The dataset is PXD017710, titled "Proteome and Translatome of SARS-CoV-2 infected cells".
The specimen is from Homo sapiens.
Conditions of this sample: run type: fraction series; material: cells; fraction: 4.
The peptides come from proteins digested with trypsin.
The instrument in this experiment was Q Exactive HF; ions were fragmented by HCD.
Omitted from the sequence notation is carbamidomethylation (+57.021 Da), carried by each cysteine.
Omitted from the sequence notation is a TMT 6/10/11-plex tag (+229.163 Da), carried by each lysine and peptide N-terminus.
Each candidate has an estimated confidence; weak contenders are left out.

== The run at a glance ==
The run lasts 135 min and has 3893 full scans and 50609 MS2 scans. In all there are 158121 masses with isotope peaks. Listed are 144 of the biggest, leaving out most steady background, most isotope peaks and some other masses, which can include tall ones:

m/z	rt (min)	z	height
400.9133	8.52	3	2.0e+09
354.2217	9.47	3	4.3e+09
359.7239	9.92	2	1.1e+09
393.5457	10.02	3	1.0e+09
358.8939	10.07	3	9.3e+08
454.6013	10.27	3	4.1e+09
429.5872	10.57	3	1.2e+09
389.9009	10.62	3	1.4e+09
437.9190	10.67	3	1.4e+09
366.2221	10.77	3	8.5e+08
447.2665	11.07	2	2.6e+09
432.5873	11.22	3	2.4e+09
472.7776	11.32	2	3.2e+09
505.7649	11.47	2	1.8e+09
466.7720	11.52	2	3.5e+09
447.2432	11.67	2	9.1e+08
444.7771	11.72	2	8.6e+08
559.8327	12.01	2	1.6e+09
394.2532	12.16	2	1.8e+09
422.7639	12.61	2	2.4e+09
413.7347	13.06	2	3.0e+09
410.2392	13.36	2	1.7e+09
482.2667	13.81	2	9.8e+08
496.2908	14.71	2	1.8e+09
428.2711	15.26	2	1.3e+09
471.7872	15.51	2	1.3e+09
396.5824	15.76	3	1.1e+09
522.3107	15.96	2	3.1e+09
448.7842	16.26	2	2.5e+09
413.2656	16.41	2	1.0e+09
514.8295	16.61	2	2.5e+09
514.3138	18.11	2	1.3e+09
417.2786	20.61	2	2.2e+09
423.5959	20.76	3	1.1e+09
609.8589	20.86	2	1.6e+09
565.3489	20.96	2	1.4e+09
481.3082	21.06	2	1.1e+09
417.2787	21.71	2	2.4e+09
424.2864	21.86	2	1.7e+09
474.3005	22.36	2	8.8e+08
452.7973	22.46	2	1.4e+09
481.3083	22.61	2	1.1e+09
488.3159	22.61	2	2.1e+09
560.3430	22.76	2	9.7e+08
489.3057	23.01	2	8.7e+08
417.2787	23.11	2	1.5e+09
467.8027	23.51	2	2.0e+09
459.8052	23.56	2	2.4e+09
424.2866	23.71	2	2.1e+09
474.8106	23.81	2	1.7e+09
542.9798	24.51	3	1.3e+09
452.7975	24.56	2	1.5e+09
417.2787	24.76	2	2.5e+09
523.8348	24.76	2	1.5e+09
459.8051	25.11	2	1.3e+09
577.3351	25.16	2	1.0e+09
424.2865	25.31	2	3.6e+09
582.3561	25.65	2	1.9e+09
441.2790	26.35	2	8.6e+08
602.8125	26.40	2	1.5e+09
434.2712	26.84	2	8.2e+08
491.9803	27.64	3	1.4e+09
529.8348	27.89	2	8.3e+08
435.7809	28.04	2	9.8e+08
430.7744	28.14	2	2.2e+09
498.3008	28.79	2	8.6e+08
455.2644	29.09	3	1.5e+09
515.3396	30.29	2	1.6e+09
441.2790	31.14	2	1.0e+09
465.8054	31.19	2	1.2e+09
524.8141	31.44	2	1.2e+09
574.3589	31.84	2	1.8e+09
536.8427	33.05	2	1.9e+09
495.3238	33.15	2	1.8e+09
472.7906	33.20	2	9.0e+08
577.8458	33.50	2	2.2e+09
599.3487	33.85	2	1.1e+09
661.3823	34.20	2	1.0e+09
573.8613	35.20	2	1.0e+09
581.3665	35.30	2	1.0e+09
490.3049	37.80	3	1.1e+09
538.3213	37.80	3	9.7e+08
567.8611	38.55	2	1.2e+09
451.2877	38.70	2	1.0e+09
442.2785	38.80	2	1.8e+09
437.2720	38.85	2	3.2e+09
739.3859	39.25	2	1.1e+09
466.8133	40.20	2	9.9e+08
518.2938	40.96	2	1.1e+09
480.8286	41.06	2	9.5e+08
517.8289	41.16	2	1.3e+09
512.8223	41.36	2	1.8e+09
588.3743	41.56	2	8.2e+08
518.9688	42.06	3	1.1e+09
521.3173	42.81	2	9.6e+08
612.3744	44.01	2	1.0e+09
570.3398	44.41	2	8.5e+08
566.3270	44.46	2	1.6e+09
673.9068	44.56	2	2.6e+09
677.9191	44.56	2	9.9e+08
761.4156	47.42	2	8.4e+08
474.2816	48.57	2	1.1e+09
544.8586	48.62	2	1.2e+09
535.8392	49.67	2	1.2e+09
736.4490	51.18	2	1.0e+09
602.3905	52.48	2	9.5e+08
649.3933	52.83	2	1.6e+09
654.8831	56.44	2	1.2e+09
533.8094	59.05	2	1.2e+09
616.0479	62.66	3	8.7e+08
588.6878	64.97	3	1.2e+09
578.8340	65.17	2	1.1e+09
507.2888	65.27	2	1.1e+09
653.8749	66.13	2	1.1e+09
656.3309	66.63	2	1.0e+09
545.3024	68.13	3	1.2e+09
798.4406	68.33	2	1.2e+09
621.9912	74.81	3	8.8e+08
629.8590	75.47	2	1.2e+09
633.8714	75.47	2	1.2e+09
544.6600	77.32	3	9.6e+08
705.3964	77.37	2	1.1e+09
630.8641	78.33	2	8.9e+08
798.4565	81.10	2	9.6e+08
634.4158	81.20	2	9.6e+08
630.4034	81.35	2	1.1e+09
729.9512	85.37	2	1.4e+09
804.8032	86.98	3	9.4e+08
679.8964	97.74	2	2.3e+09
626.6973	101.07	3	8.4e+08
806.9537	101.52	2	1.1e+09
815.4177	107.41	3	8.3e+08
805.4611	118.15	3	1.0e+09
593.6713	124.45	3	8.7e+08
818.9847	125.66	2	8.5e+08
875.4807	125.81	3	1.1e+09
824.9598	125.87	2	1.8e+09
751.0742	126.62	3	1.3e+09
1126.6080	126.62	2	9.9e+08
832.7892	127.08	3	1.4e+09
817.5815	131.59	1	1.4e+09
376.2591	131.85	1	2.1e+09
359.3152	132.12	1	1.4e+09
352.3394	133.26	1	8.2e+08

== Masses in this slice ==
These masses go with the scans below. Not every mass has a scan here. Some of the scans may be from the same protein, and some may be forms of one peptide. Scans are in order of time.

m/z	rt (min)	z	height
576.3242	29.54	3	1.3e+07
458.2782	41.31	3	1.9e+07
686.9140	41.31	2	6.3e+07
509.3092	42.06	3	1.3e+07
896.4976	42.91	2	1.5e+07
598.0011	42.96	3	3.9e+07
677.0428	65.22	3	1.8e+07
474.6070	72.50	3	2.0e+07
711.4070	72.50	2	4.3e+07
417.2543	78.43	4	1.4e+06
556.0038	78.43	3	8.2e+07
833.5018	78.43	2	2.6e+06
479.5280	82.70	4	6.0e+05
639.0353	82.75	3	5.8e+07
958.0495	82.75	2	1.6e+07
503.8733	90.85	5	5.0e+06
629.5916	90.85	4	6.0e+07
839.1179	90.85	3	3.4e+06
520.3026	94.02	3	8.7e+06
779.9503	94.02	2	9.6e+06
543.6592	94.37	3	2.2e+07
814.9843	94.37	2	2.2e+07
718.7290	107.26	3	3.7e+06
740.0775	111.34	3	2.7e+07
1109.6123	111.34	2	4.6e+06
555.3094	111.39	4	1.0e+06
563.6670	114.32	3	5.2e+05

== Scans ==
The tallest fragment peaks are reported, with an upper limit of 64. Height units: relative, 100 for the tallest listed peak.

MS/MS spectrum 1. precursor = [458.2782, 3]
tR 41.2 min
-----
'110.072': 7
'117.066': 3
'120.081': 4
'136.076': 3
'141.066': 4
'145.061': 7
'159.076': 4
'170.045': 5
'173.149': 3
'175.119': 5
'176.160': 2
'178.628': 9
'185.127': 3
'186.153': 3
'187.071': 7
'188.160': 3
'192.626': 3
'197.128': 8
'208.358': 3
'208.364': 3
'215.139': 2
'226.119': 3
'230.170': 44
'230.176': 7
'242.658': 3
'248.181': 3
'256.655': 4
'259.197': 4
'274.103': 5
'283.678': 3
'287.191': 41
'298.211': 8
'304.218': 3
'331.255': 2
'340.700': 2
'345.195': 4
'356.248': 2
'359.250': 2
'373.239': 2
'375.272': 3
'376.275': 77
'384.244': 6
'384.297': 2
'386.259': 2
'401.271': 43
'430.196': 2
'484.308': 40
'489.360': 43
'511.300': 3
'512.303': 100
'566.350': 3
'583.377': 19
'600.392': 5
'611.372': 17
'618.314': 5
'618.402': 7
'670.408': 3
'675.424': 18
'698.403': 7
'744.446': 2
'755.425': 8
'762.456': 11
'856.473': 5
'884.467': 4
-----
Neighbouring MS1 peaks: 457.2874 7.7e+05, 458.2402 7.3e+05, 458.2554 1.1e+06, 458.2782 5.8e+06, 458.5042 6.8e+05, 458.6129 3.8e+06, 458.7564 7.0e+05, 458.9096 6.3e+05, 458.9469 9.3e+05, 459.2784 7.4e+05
Fragment annotation: y1 = 376.275, y2 = 489.360, y3 = 618.402, y4 = 675.424, y5 = 762.456, b1 = 287.191, b2 = 384.244, b3 = 512.303, b4 = 611.372, b5 = 698.403, b6 = 755.425, b7 = 884.467, y1-NH3 = 359.250, y3-H2O = 600.392, y5-H2O = 744.446, a1 = 259.197, a2 = 356.248, a3 = 484.308, a4 = 583.377, a5 = 670.408, a7 = 856.473, int. SG-CO = 117.066, int. SG = 145.061, int. GE-CO = 159.076, int. GE = 187.071, int. PQ = 226.119, int. SGE = 274.103, cleaved tag = 230.170
Candidate: GPQVSGELK
Certainty: firm
Other possibilities: none close
Protein: Neuroblast differentiation-associated protein AHNAK (AHNAK, Q09666)

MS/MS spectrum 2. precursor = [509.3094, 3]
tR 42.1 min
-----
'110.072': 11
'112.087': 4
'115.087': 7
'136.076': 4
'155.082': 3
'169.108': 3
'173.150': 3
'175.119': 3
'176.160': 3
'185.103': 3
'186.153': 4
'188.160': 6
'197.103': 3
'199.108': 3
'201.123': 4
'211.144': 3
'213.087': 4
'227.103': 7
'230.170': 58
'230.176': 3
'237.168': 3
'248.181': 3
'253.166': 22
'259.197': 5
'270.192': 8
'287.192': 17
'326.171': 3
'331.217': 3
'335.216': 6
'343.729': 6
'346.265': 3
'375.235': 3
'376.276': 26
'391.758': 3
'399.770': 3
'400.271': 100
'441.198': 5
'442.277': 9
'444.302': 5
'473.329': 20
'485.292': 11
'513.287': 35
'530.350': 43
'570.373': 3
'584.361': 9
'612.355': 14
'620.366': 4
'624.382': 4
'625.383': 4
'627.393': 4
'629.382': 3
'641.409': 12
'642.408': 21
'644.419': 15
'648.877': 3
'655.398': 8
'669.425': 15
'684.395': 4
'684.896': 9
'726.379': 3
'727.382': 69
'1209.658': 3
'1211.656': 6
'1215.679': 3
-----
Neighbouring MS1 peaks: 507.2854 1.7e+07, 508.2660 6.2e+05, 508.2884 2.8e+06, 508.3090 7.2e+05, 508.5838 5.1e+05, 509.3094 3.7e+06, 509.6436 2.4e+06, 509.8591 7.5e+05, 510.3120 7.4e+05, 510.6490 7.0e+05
Fragment annotation: y1 = 175.119, y4++ = 343.729, y5++ = 400.271, y9++ = 620.366, b1 = 287.192, b3 = 513.287, b4 = 612.355, b5 = 727.382, y4-NH3 = 669.425, y4-NH3++ = 335.216, y5-NH3++ = 391.758, a1 = 259.197, a3 = 485.292, a4 = 584.361, int. GP = 155.082, int. PE-CO = 199.108, int. PE = 227.103, int. PEV = 326.171, int. PEVD = 441.198, immonium R-NH3 = 112.087, cleaved tag = 230.170
Candidate: GPEVDLKGPR
Certainty: firm
Other possibilities: none close
Protein: Neuroblast differentiation-associated protein AHNAK (AHNAK, Q09666)

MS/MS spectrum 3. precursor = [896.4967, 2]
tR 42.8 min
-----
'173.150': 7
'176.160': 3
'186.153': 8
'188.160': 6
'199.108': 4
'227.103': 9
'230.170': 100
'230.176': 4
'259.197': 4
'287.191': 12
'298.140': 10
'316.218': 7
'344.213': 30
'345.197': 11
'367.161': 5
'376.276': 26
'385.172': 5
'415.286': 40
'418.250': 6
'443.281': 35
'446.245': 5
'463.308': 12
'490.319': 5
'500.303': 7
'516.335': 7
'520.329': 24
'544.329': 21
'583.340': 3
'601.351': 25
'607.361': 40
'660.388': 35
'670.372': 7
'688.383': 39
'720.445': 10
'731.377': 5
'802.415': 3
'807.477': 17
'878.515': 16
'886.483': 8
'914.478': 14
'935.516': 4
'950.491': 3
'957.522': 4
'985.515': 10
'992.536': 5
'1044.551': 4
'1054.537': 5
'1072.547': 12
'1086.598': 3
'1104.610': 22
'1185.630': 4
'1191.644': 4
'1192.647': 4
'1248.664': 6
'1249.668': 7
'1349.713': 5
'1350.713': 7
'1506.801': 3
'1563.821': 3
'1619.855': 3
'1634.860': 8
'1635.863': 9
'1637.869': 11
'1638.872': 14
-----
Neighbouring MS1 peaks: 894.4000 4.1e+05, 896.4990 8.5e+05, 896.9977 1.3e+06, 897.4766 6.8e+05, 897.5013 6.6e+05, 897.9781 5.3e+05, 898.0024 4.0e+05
Fragment annotation: y1 = 376.276, y2 = 463.308, y3 = 520.329, y4 = 607.361, y5 = 720.445, y6 = 807.477, y7 = 878.515, y9 = 1104.610, y10 = 1191.644, y11 = 1248.664, y12 = 1349.713, b1 = 287.191, b2 = 344.213, b3 = 443.281, b4 = 544.329, b5 = 601.351, b6 = 688.383, b8 = 914.478, b9 = 985.515, b10 = 1072.547, b11 = 1185.630, y9-H2O = 1086.598, b5-H2O = 583.340, b6-H2O = 670.372, b10-H2O = 1054.537, a1 = 259.197, a2 = 316.218, a3 = 415.286, a4 = 516.335, a6 = 660.388, a8 = 886.483, a9 = 957.522, a10 = 1044.551, int. PE-CO = 199.108, int. PE = 227.103, int. PEA = 298.140, int. SPEA = 385.172, cleaved tag = 230.170, y10 M+1 = 1192.647, y11 M+1 = 1249.668, y12 M+1 = 1350.713
Candidate: GGVTGSPEASISGSK
Certainty: firm
Other possibilities: none close
Protein: Neuroblast differentiation-associated protein AHNAK (AHNAK, Q09666)

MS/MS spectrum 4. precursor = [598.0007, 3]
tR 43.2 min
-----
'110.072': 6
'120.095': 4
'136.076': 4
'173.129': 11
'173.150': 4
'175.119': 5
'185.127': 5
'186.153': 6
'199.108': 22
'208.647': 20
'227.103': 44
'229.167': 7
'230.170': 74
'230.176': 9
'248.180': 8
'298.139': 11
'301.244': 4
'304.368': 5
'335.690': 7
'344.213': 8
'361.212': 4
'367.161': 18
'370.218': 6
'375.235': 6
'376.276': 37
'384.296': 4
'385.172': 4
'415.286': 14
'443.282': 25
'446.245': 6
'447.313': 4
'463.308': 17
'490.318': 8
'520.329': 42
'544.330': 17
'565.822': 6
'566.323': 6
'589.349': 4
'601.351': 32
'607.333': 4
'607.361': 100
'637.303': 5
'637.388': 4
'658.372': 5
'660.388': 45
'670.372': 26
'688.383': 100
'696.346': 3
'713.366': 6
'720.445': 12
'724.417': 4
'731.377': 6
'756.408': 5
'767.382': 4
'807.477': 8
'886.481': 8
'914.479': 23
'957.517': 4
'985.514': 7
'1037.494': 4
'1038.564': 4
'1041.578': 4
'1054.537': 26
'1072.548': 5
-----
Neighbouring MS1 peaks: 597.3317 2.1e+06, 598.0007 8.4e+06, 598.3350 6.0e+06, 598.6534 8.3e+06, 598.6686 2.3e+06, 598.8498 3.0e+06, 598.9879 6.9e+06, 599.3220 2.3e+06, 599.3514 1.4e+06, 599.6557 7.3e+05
The same neutral mass as scan 3, at another charge and at about the same time. Recurring here: that scan's b9, b10, y1, y2, y3, y4, y5 and y6.
Fragment annotation: y1 = 376.276, y2 = 463.308, y3 = 520.329, y4 = 607.361, y5 = 720.445, y6 = 807.477, b2 = 344.213, b3 = 443.282, b4 = 544.330, b5 = 601.351, b6 = 688.383, b8 = 914.479, b9 = 985.514, b10 = 1072.548, y4-H2O = 589.349, b6-H2O = 670.372, b10-H2O = 1054.537, a3 = 415.286, a6 = 660.388, a8 = 886.481, a9 = 957.517, int. PE-CO = 199.108, int. PE = 227.103, int. PEA = 298.139, int. SPEA = 385.172, cleaved tag = 230.170
Candidate: GGVTGSPEASISGSK
Certainty: firm
Other possibilities: none close
Protein: Neuroblast differentiation-associated protein AHNAK (AHNAK, Q09666)

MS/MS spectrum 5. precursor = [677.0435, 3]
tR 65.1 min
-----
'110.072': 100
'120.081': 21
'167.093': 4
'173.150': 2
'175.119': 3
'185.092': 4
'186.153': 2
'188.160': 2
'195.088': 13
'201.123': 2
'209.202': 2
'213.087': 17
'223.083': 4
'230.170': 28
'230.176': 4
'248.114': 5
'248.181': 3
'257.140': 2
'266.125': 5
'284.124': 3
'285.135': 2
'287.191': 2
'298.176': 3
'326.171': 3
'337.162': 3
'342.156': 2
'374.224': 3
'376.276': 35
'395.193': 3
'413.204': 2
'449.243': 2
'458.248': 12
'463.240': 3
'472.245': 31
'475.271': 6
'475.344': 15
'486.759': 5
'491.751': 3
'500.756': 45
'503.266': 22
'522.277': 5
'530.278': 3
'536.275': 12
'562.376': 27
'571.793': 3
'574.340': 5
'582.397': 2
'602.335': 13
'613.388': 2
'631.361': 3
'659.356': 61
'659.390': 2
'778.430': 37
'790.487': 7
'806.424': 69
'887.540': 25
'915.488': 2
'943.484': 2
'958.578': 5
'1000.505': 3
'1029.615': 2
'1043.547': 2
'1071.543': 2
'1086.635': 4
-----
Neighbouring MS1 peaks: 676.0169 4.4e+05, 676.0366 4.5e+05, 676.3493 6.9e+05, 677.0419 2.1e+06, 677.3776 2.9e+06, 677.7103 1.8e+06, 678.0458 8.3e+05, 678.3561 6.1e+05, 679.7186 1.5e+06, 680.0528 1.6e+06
Fragment annotation: y1 = 376.276, y2 = 475.344, y3 = 562.376, y5 = 790.487, y6 = 887.540, y7 = 958.578, y8 = 1029.615, y9 = 1086.635, b1 = 287.191, b2 = 374.224, b3 = 503.266, b4 = 602.335, b5 = 659.356, b6 = 806.424, b7 = 943.484, b7++ = 472.245, b8 = 1000.505, b8++ = 500.756, b9 = 1071.543, b9++ = 536.275, b10++ = 571.793, b7-H2O++ = 463.240, b8-H2O++ = 491.751, a3 = 475.271, a4 = 574.340, a5 = 631.361, a6 = 778.430, a7 = 915.488, a9 = 1043.547, int. HG-CO = 167.093, int. PD-CO = 185.092, int. HG = 195.088, int. IS = 201.123, int. PD = 213.087, int. FH-CO = 257.140, int. HGA = 266.125, int. APD = 284.124, int. FH = 285.135, int. PDI = 326.171, int. HGAA = 337.162, int. GFH = 342.156, int. PDIS = 413.204, immonium H = 110.072, immonium F = 120.081, cleaved tag = 230.170
Candidate: GSEVGFHGAAPDISVK
Certainty: firm
Other possibilities: none close
Protein: Neuroblast differentiation-associated protein AHNAK (AHNAK, Q09666)

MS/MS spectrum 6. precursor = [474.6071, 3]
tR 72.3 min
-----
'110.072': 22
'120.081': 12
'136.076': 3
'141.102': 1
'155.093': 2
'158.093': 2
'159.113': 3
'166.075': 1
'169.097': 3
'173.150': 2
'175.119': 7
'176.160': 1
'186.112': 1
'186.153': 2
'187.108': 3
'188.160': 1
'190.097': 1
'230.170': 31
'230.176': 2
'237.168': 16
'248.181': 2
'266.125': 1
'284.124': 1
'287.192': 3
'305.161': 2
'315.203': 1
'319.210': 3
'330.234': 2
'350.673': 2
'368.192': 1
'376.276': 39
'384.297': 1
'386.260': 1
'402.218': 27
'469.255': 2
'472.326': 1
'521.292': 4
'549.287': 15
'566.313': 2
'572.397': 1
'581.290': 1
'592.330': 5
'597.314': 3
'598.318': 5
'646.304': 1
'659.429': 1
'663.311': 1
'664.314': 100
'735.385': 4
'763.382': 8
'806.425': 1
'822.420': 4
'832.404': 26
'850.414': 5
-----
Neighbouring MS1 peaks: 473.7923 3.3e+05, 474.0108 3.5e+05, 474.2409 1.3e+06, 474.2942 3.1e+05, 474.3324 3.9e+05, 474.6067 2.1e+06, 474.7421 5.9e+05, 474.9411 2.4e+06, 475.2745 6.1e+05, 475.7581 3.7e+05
Fragment annotation: y1 = 376.276, y2++ = 237.168, y3 = 572.397, y4 = 659.429, b1 = 287.192, b2 = 402.218, b3 = 549.287, b4 = 664.314, b5 = 763.382, b6 = 850.414, b4-H2O = 646.304, b6-H2O = 832.404, a3 = 521.292, a5 = 735.385, a6 = 822.420, int. VS-CO = 159.113, int. VS-H2O = 169.097, int. VS = 187.108, immonium F = 120.081, cleaved tag = 230.170
Candidate: GDFDVSVPK
Certainty: firm
Other possibilities: none close
Protein: Neuroblast differentiation-associated protein AHNAK (AHNAK, Q09666)

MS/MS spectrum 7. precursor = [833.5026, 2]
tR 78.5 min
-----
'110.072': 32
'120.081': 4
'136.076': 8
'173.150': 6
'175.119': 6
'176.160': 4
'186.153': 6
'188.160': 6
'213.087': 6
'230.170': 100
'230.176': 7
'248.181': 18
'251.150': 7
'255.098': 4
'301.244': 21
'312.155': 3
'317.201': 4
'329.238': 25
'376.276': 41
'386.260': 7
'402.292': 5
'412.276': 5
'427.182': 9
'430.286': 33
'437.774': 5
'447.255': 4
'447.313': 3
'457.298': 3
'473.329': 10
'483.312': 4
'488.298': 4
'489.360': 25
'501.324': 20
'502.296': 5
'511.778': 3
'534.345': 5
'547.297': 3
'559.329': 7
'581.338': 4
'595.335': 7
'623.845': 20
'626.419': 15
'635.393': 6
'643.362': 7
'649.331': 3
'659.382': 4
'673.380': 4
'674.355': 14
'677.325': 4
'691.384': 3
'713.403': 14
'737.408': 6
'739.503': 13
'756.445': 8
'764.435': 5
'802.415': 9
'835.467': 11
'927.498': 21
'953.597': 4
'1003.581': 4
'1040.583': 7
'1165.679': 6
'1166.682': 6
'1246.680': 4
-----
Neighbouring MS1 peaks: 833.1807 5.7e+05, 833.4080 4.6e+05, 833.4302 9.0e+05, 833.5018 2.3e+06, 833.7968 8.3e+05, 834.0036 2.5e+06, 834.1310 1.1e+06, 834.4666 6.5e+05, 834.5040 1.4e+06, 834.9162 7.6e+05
Fragment annotation: y1 = 376.276, y2 = 489.360, y3 = 626.419, y4 = 739.503, y6 = 953.597, y8 = 1165.679, b1 = 329.238, b2 = 430.286, b3 = 501.324, b5 = 713.403, b7 = 927.498, b8 = 1040.583, b2-H2O = 412.276, b3-H2O = 483.312, a1 = 301.244, a2 = 402.292, a3 = 473.329, int. PD = 213.087, int. LH = 251.150, int. PDV = 312.155, int. PDVD = 427.182, int. PDVDLH = 677.325, immonium H = 110.072, cleaved tag = 230.170, y8 M+1 = 1166.682
Candidate: VTAPDVDLHLK
Certainty: firm
Other possibilities: none close
Protein: Neuroblast differentiation-associated protein AHNAK (AHNAK, Q09666)

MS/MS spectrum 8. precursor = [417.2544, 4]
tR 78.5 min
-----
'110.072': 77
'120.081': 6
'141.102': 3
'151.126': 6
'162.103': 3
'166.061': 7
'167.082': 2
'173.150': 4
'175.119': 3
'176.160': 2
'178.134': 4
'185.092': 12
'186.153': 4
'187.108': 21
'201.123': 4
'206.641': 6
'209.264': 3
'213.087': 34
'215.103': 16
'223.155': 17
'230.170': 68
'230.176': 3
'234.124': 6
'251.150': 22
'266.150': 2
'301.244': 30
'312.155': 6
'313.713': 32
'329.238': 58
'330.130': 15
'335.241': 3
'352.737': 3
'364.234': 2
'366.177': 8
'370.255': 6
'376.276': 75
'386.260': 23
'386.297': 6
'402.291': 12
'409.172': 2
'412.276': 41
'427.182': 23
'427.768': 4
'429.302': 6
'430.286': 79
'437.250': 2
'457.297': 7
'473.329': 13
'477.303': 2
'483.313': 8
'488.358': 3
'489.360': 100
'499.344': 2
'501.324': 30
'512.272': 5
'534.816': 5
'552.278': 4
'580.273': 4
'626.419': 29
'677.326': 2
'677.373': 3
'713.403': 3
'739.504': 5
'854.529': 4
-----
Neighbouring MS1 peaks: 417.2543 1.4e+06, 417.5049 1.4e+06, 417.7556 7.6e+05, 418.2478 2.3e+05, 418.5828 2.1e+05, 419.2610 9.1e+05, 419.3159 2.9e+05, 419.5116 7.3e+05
The same neutral mass as scan 7, in a different charge state and at about the same time. Recurring here: that scan's b1, b2, b3, b5, y1, y2, y3 and y4.
Fragment annotation: y1 = 376.276, y2 = 489.360, y3 = 626.419, y3++ = 313.713, y4 = 739.504, y4++ = 370.255, y5 = 854.529, y5++ = 427.768, y6++ = 477.303, y7++ = 534.816, b1 = 329.238, b2 = 430.286, b3 = 501.324, b5 = 713.403, b2-H2O = 412.276, b3-H2O = 483.313, a1 = 301.244, a2 = 402.291, a3 = 473.329, int. PD-CO = 185.092, int. DV-CO = 187.108, int. PD = 213.087, int. DV = 215.103, int. LH-CO = 223.155, int. LH = 251.150, int. PDV = 312.155, int. DVD = 330.130, int. LHL = 364.234, int. DLH = 366.177, int. PDVD = 427.182, int. PDVDLH = 677.326, immonium H = 110.072, cleaved tag = 230.170
Candidate: VTAPDVDLHLK
Certainty: firm
Other possibilities: none close
Protein: Neuroblast differentiation-associated protein AHNAK (AHNAK, Q09666)

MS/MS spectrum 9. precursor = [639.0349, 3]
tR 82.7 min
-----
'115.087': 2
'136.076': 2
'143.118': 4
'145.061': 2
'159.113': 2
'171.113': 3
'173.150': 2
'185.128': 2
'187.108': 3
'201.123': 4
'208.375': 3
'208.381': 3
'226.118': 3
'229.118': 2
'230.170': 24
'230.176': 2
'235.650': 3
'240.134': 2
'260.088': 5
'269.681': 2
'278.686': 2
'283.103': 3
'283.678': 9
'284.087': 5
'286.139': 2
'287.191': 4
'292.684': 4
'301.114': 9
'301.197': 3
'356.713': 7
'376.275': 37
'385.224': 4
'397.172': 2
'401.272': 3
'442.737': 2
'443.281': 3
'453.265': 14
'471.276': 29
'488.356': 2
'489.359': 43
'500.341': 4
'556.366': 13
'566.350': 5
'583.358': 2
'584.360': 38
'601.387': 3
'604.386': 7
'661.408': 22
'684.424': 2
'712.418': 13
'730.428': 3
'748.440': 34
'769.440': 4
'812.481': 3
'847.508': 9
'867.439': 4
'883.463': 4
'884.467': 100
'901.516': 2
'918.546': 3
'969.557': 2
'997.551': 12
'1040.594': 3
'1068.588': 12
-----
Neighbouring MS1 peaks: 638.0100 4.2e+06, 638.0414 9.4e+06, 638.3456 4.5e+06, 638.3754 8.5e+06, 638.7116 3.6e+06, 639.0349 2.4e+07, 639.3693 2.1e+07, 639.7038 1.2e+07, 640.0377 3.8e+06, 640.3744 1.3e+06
Fragment annotation: y1 = 376.275, y2 = 489.359, y3 = 604.386, y4 = 661.408, y5 = 748.440, y6 = 847.508, y7 = 918.546, b1 = 287.191, b3 = 471.276, b4 = 584.360, b5 = 712.418, b6 = 769.440, b7 = 884.467, b8 = 997.551, b9 = 1068.588, y5-H2O = 730.428, y7-NH3 = 901.516, b3-H2O = 453.265, b4-H2O = 566.350, b7-NH3 = 867.439, a3 = 443.281, a4 = 556.366, a5 = 684.424, a8 = 969.557, a9 = 1040.594, int. AV-CO = 143.118, int. SG = 145.061, int. VS-CO = 159.113, int. AV = 171.113, int. LA = 185.128, int. VS = 187.108, int. SL = 201.123, int. DL = 229.118, int. SGD = 260.088, int. GDL = 286.139, int. QGD = 301.114, cleaved tag = 230.170
Candidate: GPSLQGDLAVSGDIK
Certainty: firm
Other possibilities: none close
Protein: Neuroblast differentiation-associated protein AHNAK (AHNAK, Q09666)

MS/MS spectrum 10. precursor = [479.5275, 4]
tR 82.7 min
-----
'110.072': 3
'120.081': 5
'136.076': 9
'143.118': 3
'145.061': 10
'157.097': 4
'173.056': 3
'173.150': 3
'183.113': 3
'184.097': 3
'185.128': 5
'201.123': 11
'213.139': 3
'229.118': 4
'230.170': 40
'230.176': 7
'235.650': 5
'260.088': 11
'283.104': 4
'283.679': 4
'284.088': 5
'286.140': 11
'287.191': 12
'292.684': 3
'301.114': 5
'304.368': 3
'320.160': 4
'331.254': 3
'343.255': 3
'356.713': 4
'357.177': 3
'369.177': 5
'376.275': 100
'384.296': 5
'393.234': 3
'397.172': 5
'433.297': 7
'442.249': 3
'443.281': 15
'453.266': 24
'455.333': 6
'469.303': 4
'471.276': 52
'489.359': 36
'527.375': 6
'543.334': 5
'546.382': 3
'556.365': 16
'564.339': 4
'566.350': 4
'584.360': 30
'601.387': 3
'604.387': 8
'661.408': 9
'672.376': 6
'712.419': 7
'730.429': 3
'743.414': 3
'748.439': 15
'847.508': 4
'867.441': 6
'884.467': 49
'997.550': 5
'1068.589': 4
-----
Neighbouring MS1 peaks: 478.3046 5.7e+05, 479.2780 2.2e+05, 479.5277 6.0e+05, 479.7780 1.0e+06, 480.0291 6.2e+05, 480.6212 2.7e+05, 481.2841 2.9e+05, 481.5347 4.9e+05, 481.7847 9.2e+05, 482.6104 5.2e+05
Same neutral mass as scan 9, at another charge and at about the same time. The peaks in common include scan 9's b8, b9, y1, y2, y3, y4, y5 and y6.
Fragment annotation: y1 = 376.275, y2 = 489.359, y3 = 604.387, y4 = 661.408, y5 = 748.439, y6 = 847.508, b1 = 287.191, b3 = 471.276, b4 = 584.360, b5 = 712.419, b7 = 884.467, b8 = 997.550, b9 = 1068.589, y5-H2O = 730.429, b3-H2O = 453.266, b4-H2O = 566.350, b7-NH3 = 867.441, a3 = 443.281, a4 = 556.365, int. SG = 145.061, int. GD = 173.056, int. SL-H2O = 183.113, int. LA = 185.128, int. SL = 201.123, int. DL = 229.118, int. SGD = 260.088, int. GDL = 286.140, int. QGD = 301.114, int. GDLA = 357.177, cleaved tag = 230.170
Candidate: GPSLQGDLAVSGDIK
Certainty: firm
Other possibilities: none close
Protein: Neuroblast differentiation-associated protein AHNAK (AHNAK, Q09666)

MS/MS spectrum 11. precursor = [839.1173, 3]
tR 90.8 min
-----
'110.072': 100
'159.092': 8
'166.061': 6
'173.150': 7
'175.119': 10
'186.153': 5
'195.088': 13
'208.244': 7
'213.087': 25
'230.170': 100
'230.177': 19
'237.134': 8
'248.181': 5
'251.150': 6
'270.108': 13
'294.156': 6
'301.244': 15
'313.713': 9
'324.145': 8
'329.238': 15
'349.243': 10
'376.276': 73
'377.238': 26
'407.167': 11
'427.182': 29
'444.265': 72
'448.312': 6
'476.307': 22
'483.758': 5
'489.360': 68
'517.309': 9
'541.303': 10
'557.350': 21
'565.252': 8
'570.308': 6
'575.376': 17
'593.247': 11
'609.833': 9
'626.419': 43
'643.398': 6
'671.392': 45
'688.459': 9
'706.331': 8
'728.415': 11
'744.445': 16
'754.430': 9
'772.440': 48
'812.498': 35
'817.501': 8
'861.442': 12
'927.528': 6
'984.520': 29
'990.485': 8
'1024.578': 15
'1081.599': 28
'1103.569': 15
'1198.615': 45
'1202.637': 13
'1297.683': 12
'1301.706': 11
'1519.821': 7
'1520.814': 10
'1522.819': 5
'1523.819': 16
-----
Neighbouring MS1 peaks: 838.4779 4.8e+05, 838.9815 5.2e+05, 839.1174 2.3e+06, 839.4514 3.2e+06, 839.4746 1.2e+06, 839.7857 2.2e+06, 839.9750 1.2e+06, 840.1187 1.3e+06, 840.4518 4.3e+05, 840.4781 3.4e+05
Fragment annotation: y1 = 376.276, y2 = 489.360, y3 = 626.419, y3++ = 313.713, y4 = 812.498, y5 = 927.528, y6 = 1024.578, y7 = 1081.599, y7++ = 541.303, y8++ = 609.833, b1 = 329.238, b2 = 444.265, b3 = 557.350, b4 = 671.392, b5 = 772.440, b7 = 984.520, b9 = 1198.615, b10 = 1297.683, b5-H2O = 754.430, a1 = 301.244, a4 = 643.398, a5 = 744.445, int. HG = 195.088, int. PD = 213.087, int. VH = 237.134, int. HL = 251.150, int. GPD = 270.108, int. VHG = 294.156, int. WH = 324.145, int. HGPD = 407.167, int. PDVD = 427.182, immonium H = 110.072, immonium W = 159.092, cleaved tag = 230.170
Candidate: VDINTPDVDVHGPDWHLK
Certainty: firm
Other possibilities: none close
Protein: Neuroblast differentiation-associated protein AHNAK (AHNAK, Q09666)

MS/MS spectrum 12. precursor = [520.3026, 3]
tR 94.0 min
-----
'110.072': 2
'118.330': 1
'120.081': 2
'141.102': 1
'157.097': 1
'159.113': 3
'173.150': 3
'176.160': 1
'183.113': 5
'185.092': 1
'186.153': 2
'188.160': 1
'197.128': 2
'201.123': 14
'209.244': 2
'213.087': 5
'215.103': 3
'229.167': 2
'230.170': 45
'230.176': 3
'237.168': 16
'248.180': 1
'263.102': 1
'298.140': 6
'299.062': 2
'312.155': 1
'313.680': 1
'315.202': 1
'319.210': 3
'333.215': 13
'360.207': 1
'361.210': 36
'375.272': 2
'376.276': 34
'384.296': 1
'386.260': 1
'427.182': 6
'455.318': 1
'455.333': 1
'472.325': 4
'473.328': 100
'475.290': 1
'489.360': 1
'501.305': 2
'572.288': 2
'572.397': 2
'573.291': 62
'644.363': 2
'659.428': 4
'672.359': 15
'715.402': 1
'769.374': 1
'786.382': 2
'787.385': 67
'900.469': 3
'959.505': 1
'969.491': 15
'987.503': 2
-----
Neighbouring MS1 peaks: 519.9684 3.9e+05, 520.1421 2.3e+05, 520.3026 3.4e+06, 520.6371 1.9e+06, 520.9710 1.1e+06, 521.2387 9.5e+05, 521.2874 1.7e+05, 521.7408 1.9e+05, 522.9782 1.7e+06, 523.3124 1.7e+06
Fragment annotation: y1 = 376.276, y2 = 473.328, y2++ = 237.168, y3 = 572.397, y4 = 659.428, b1 = 361.210, b3 = 573.291, b4 = 672.359, b5 = 787.385, b6 = 900.469, b7 = 987.503, y2-H2O = 455.318, b5-H2O = 769.374, b7-H2O = 969.491, a1 = 333.215, a4 = 644.363, a7 = 959.505, int. IS-H2O = 183.113, int. PD-CO = 185.092, int. VP = 197.128, int. IS = 201.123, int. PD = 213.087, int. DV = 215.103, int. PDV = 312.155, int. PDVD = 427.182, cleaved tag = 230.170
Candidate: MPDVDISVPK
Certainty: firm
Other possibilities: none close
Protein: Neuroblast differentiation-associated protein AHNAK (AHNAK, Q09666)

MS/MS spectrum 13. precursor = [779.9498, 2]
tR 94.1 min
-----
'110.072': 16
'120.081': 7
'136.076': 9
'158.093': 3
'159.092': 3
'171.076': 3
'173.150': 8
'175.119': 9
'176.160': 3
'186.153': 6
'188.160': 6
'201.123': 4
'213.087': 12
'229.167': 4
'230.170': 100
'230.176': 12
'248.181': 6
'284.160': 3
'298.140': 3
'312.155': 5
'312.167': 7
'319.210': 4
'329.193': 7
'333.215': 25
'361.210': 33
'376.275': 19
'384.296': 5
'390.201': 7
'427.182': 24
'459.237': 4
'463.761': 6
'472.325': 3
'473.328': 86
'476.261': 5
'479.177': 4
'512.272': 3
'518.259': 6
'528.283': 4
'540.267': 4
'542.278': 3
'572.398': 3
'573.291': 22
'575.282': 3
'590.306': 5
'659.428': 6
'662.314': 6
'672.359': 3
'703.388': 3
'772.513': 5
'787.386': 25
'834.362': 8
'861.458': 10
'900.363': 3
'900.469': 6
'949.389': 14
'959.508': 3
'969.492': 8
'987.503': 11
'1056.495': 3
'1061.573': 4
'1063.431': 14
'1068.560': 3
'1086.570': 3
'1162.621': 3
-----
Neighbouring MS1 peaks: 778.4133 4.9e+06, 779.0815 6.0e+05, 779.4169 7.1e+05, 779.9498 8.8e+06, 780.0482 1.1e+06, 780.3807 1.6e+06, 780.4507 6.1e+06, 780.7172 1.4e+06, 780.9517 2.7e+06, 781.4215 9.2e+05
The same neutral mass as scan 12, in a different charge state and at about the same time. The peaks in common include that scan's b4, b5, b6, b7, y1, y2, y3 and y4.
Fragment annotation: y1 = 376.275, y2 = 473.328, y3 = 572.398, y4 = 659.428, y5 = 772.513, b1 = 361.210, b3 = 573.291, b4 = 672.359, b5 = 787.386, b6 = 900.469, b7 = 987.503, b8 = 1086.570, b7-H2O = 969.492, b8-H2O = 1068.560, a1 = 333.215, a7 = 959.508, int. SVP = 284.160, int. PDV = 312.155, int. PDVD = 427.182, int. PDVDI = 540.267, cleaved tag = 230.170
Candidate: MPDVDISVPK
Certainty: firm
Other possibilities: none close
Protein: Neuroblast differentiation-associated protein AHNAK (AHNAK, Q09666)
Probable second peptide in the scan: CQGSGDDNLTSLGTLNFPGR (3+), giving y1 = 175.119, y3 = 329.193, y4 = 476.261, b2 = 518.259, b3 = 575.282, y5 = 590.306, b4 = 662.314, y6 = 703.388, b6 = 834.362, y8 = 861.458, b7 = 949.389, y10 = 1061.573, b8 = 1063.431, y11 = 1162.621

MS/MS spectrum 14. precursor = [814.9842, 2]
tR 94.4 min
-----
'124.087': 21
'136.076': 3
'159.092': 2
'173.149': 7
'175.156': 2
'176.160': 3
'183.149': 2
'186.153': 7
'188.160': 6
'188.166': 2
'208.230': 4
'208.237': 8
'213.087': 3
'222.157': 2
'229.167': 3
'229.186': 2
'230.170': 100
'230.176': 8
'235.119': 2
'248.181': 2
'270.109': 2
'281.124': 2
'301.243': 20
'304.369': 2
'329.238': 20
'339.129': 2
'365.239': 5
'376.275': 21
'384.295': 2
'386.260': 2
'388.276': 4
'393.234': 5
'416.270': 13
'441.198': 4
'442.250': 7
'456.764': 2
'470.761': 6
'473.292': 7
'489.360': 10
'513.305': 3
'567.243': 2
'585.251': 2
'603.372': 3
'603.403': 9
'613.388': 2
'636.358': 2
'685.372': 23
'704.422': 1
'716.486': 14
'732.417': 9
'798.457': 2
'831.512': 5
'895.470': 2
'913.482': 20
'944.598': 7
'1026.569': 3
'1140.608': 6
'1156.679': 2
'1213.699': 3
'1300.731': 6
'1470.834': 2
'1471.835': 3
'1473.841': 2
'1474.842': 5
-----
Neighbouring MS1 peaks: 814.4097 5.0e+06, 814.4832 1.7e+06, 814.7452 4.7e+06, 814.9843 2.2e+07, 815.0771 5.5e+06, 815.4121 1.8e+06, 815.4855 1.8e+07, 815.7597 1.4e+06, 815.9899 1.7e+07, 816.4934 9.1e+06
Fragment annotation: y1 = 376.275, y2 = 489.360, y3 = 603.403, y4 = 716.486, y5 = 831.512, y6 = 944.598, y8 = 1156.679, y9 = 1213.699, y10 = 1300.731, b1 = 329.238, b2 = 416.270, b3 = 473.292, b5 = 685.372, b6 = 798.457, b7 = 913.482, b8 = 1026.569, b9 = 1140.608, b7-H2O = 895.470, a1 = 301.243, a2 = 388.276, int. PD = 213.087, int. GPD = 270.109, int. PDLD = 441.198, cleaved tag = 230.170
Candidate: VSGPDLDLNLK
Certainty: firm
Other possibilities: none close
Protein: Neuroblast differentiation-associated protein AHNAK (AHNAK, Q09666)

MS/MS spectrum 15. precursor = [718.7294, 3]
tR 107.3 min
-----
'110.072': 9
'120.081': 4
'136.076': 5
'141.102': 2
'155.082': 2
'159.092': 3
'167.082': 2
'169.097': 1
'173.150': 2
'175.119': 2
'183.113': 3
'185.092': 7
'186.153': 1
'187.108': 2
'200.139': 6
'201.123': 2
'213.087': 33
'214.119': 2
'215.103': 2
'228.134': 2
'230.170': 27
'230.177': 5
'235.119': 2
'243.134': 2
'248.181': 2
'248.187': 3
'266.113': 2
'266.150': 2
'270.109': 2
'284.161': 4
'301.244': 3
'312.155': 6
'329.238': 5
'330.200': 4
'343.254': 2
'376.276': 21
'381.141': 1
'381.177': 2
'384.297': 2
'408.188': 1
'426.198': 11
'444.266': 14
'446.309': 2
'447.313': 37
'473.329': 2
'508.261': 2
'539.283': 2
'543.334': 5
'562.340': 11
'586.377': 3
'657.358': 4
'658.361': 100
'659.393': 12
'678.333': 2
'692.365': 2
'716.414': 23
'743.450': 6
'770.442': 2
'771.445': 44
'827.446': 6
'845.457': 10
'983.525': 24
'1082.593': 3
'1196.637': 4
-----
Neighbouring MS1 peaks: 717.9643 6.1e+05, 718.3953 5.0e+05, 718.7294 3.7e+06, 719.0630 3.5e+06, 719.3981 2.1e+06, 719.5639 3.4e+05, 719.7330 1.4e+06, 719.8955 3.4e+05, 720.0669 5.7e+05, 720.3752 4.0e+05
Fragment annotation: y1 = 376.276, y2 = 447.313, y3 = 562.340, y4 = 659.393, y4++ = 330.200, y5 = 716.414, y6 = 845.457, y11++ = 692.365, b1 = 329.238, b2 = 444.266, b3 = 543.334, b4 = 658.361, b5 = 771.445, b7 = 983.525, b8 = 1082.593, b9 = 1196.637, y6-H2O = 827.446, a1 = 301.244, a5 = 743.450, int. GP = 155.082, int. PD-CO = 185.092, int. DV-CO = 187.108, int. NI-CO = 200.139, int. PD = 213.087, int. VN = 214.119, int. DV = 215.103, int. NI = 228.134, int. IE = 243.134, int. GPD = 270.109, int. PDV = 312.155, int. PDVN = 426.198, int. PDVNI = 539.283, cleaved tag = 230.170
Candidate: VDVDIPDVNIEGPDAK
Certainty: firm
Other possibilities: none close
Protein: Neuroblast differentiation-associated protein AHNAK (AHNAK, Q09666)

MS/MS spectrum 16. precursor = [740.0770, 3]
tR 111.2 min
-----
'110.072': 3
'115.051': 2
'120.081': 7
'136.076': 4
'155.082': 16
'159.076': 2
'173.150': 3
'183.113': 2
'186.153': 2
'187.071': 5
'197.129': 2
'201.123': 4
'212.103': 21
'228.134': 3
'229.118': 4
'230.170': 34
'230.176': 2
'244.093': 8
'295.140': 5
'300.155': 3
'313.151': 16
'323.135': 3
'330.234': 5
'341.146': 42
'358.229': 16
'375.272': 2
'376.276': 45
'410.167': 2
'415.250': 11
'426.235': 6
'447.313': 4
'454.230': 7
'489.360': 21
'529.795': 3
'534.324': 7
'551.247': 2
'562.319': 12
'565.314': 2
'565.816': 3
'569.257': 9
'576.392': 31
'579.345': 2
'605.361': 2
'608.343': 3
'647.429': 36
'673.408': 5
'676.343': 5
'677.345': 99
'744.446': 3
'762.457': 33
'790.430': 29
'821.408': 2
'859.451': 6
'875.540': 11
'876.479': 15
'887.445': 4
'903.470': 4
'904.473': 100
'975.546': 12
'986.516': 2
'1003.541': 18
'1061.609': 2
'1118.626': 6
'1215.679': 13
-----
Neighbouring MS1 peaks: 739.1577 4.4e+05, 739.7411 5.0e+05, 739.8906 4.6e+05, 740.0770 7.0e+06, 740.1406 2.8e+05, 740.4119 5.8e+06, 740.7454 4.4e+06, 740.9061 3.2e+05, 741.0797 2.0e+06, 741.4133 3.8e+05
Fragment annotation: y1 = 376.276, y2 = 489.360, y3 = 576.392, y4 = 647.429, y5 = 762.457, y6 = 875.540, y8 = 1061.609, y9 = 1118.626, y10 = 1215.679, y10++ = 608.343, b1 = 358.229, b2 = 415.250, b3 = 562.319, b4 = 677.345, b5 = 790.430, b6 = 904.473, b7 = 1003.541, y5-H2O = 744.446, b6-NH3 = 887.445, b7-NH3 = 986.516, a1 = 330.234, a3 = 534.324, a6 = 876.479, a7 = 975.546, int. GG = 115.051, int. PG = 155.082, int. AS = 159.076, int. SL-H2O = 183.113, int. GE = 187.071, int. VP = 197.129, int. SL = 201.123, int. PGG = 212.103, int. LN = 228.134, int. DL = 229.118, int. GGE = 244.093, int. GEI = 300.155, int. PGGE = 341.146, int. PGGEI = 454.230, int. PGGEID = 569.257, immonium F = 120.081, cleaved tag = 230.170
Candidate: QGFDLNVPGGEIDASLK
Certainty: firm
Other possibilities: none close
Protein: Neuroblast differentiation-associated protein AHNAK (AHNAK, Q09666)

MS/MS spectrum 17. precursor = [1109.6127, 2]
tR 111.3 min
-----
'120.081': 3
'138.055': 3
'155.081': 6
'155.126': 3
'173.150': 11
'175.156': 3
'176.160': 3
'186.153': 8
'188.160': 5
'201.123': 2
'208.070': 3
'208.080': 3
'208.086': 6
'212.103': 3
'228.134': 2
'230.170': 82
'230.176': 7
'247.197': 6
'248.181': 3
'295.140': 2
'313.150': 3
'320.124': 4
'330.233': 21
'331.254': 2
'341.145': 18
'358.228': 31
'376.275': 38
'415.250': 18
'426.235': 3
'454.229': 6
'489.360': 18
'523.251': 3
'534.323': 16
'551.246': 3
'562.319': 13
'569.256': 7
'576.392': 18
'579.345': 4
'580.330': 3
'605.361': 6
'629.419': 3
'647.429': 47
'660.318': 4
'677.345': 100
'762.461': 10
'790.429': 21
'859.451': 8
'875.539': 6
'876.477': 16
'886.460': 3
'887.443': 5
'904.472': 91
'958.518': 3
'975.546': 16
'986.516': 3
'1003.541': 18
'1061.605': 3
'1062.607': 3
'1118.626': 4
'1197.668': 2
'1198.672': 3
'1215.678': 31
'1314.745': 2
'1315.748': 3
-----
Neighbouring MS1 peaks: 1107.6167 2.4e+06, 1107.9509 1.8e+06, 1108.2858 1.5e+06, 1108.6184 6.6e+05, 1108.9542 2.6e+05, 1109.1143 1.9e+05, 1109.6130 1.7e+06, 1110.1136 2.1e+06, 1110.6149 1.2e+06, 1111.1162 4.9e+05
Same neutral mass as scan 16, in a different charge state and at about the same time. The peaks in common include scan 16's y2, y3, y4, y5, y6, y8, y9 and y10.
Fragment annotation: y1 = 376.275, y2 = 489.360, y3 = 576.392, y4 = 647.429, y5 = 762.461, y6 = 875.539, y8 = 1061.605, y9 = 1118.626, y10 = 1215.678, y11 = 1314.745, b1 = 358.228, b2 = 415.250, b3 = 562.319, b4 = 677.345, b5 = 790.429, b6 = 904.472, b7 = 1003.541, y4-H2O = 629.419, y10-H2O = 1197.668, b4-NH3 = 660.318, b6-H2O = 886.460, b6-NH3 = 887.443, b7-NH3 = 986.516, a1 = 330.233, a3 = 534.323, a6 = 876.477, a7 = 975.546, int. PG = 155.081, int. SL = 201.123, int. PGG = 212.103, int. LN = 228.134, int. GFD = 320.124, int. PGGE = 341.145, int. PGGEI = 454.229, int. PGGEID = 569.256, immonium F = 120.081, cleaved tag = 230.170, y8 M+1 = 1062.607, y10-H2O M+1 = 1198.672, y11 M+1 = 1315.748
Candidate: QGFDLNVPGGEIDASLK
Certainty: firm
Other possibilities: none close
Protein: Neuroblast differentiation-associated protein AHNAK (AHNAK, Q09666)

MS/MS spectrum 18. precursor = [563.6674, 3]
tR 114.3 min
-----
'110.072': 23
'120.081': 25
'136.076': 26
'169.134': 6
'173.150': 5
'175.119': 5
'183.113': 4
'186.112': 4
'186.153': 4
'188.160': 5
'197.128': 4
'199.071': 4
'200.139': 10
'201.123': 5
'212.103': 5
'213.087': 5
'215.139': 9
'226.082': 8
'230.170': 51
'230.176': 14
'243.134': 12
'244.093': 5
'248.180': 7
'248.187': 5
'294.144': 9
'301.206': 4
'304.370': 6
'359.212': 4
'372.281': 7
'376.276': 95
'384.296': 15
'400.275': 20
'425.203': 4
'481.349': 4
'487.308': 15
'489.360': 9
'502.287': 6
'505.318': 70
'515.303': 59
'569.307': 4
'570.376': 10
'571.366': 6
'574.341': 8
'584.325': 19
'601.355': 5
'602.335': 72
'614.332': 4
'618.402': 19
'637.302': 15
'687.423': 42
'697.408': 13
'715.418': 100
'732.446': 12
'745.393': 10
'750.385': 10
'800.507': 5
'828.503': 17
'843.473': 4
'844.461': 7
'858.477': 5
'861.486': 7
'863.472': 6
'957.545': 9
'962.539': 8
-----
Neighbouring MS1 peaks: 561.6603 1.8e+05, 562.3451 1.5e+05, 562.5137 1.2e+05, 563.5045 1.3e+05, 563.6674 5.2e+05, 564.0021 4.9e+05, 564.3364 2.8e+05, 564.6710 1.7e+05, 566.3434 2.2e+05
Fragment annotation: none made
Candidate: none found

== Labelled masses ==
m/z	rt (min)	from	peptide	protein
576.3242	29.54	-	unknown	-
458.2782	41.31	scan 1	GPQVSGELK	AHNAK
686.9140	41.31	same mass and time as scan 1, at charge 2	GPQVSGELK	AHNAK
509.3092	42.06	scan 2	GPEVDLKGPR	AHNAK
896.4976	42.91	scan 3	GGVTGSPEASISGSK	AHNAK
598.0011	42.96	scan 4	GGVTGSPEASISGSK	AHNAK
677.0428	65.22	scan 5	GSEVGFHGAAPDISVK	AHNAK
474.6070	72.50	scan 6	GDFDVSVPK	AHNAK
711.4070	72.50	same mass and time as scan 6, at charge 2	GDFDVSVPK	AHNAK
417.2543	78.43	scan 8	VTAPDVDLHLK	AHNAK
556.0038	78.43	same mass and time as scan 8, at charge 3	VTAPDVDLHLK	AHNAK
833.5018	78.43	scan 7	VTAPDVDLHLK	AHNAK
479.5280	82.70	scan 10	GPSLQGDLAVSGDIK	AHNAK
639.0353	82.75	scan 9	GPSLQGDLAVSGDIK	AHNAK
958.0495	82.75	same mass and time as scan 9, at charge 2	GPSLQGDLAVSGDIK	AHNAK
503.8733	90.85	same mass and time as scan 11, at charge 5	VDINTPDVDVHGPDWHLK	AHNAK
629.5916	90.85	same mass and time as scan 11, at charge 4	VDINTPDVDVHGPDWHLK	AHNAK
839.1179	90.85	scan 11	VDINTPDVDVHGPDWHLK	AHNAK
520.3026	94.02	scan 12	MPDVDISVPK	AHNAK
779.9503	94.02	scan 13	MPDVDISVPK	AHNAK
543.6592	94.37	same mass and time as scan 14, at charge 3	VSGPDLDLNLK	AHNAK
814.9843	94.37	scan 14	VSGPDLDLNLK	AHNAK
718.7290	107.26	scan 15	VDVDIPDVNIEGPDAK	AHNAK
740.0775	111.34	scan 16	QGFDLNVPGGEIDASLK	AHNAK
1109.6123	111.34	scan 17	QGFDLNVPGGEIDASLK	AHNAK
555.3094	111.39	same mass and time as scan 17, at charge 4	QGFDLNVPGGEIDASLK	AHNAK
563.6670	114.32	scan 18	unknown	-

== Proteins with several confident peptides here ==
- Scans 1, 2, 3, 4, 5, 6, 7, 8, 9, 10, 11, 12, 13, 14, 15, 16 and 17: 12 peptides of Neuroblast differentiation-associated protein AHNAK (AHNAK, Q09666). These scans cover residues 4762-4779, 4816-4831, 4865-4873, 4880-4889, 4916-4926, 5040-5056, 5145-5154, 5297-5307, 5367-5381, 5426-5434, 5529-5544 and 5726-5740 of its 5890 residues.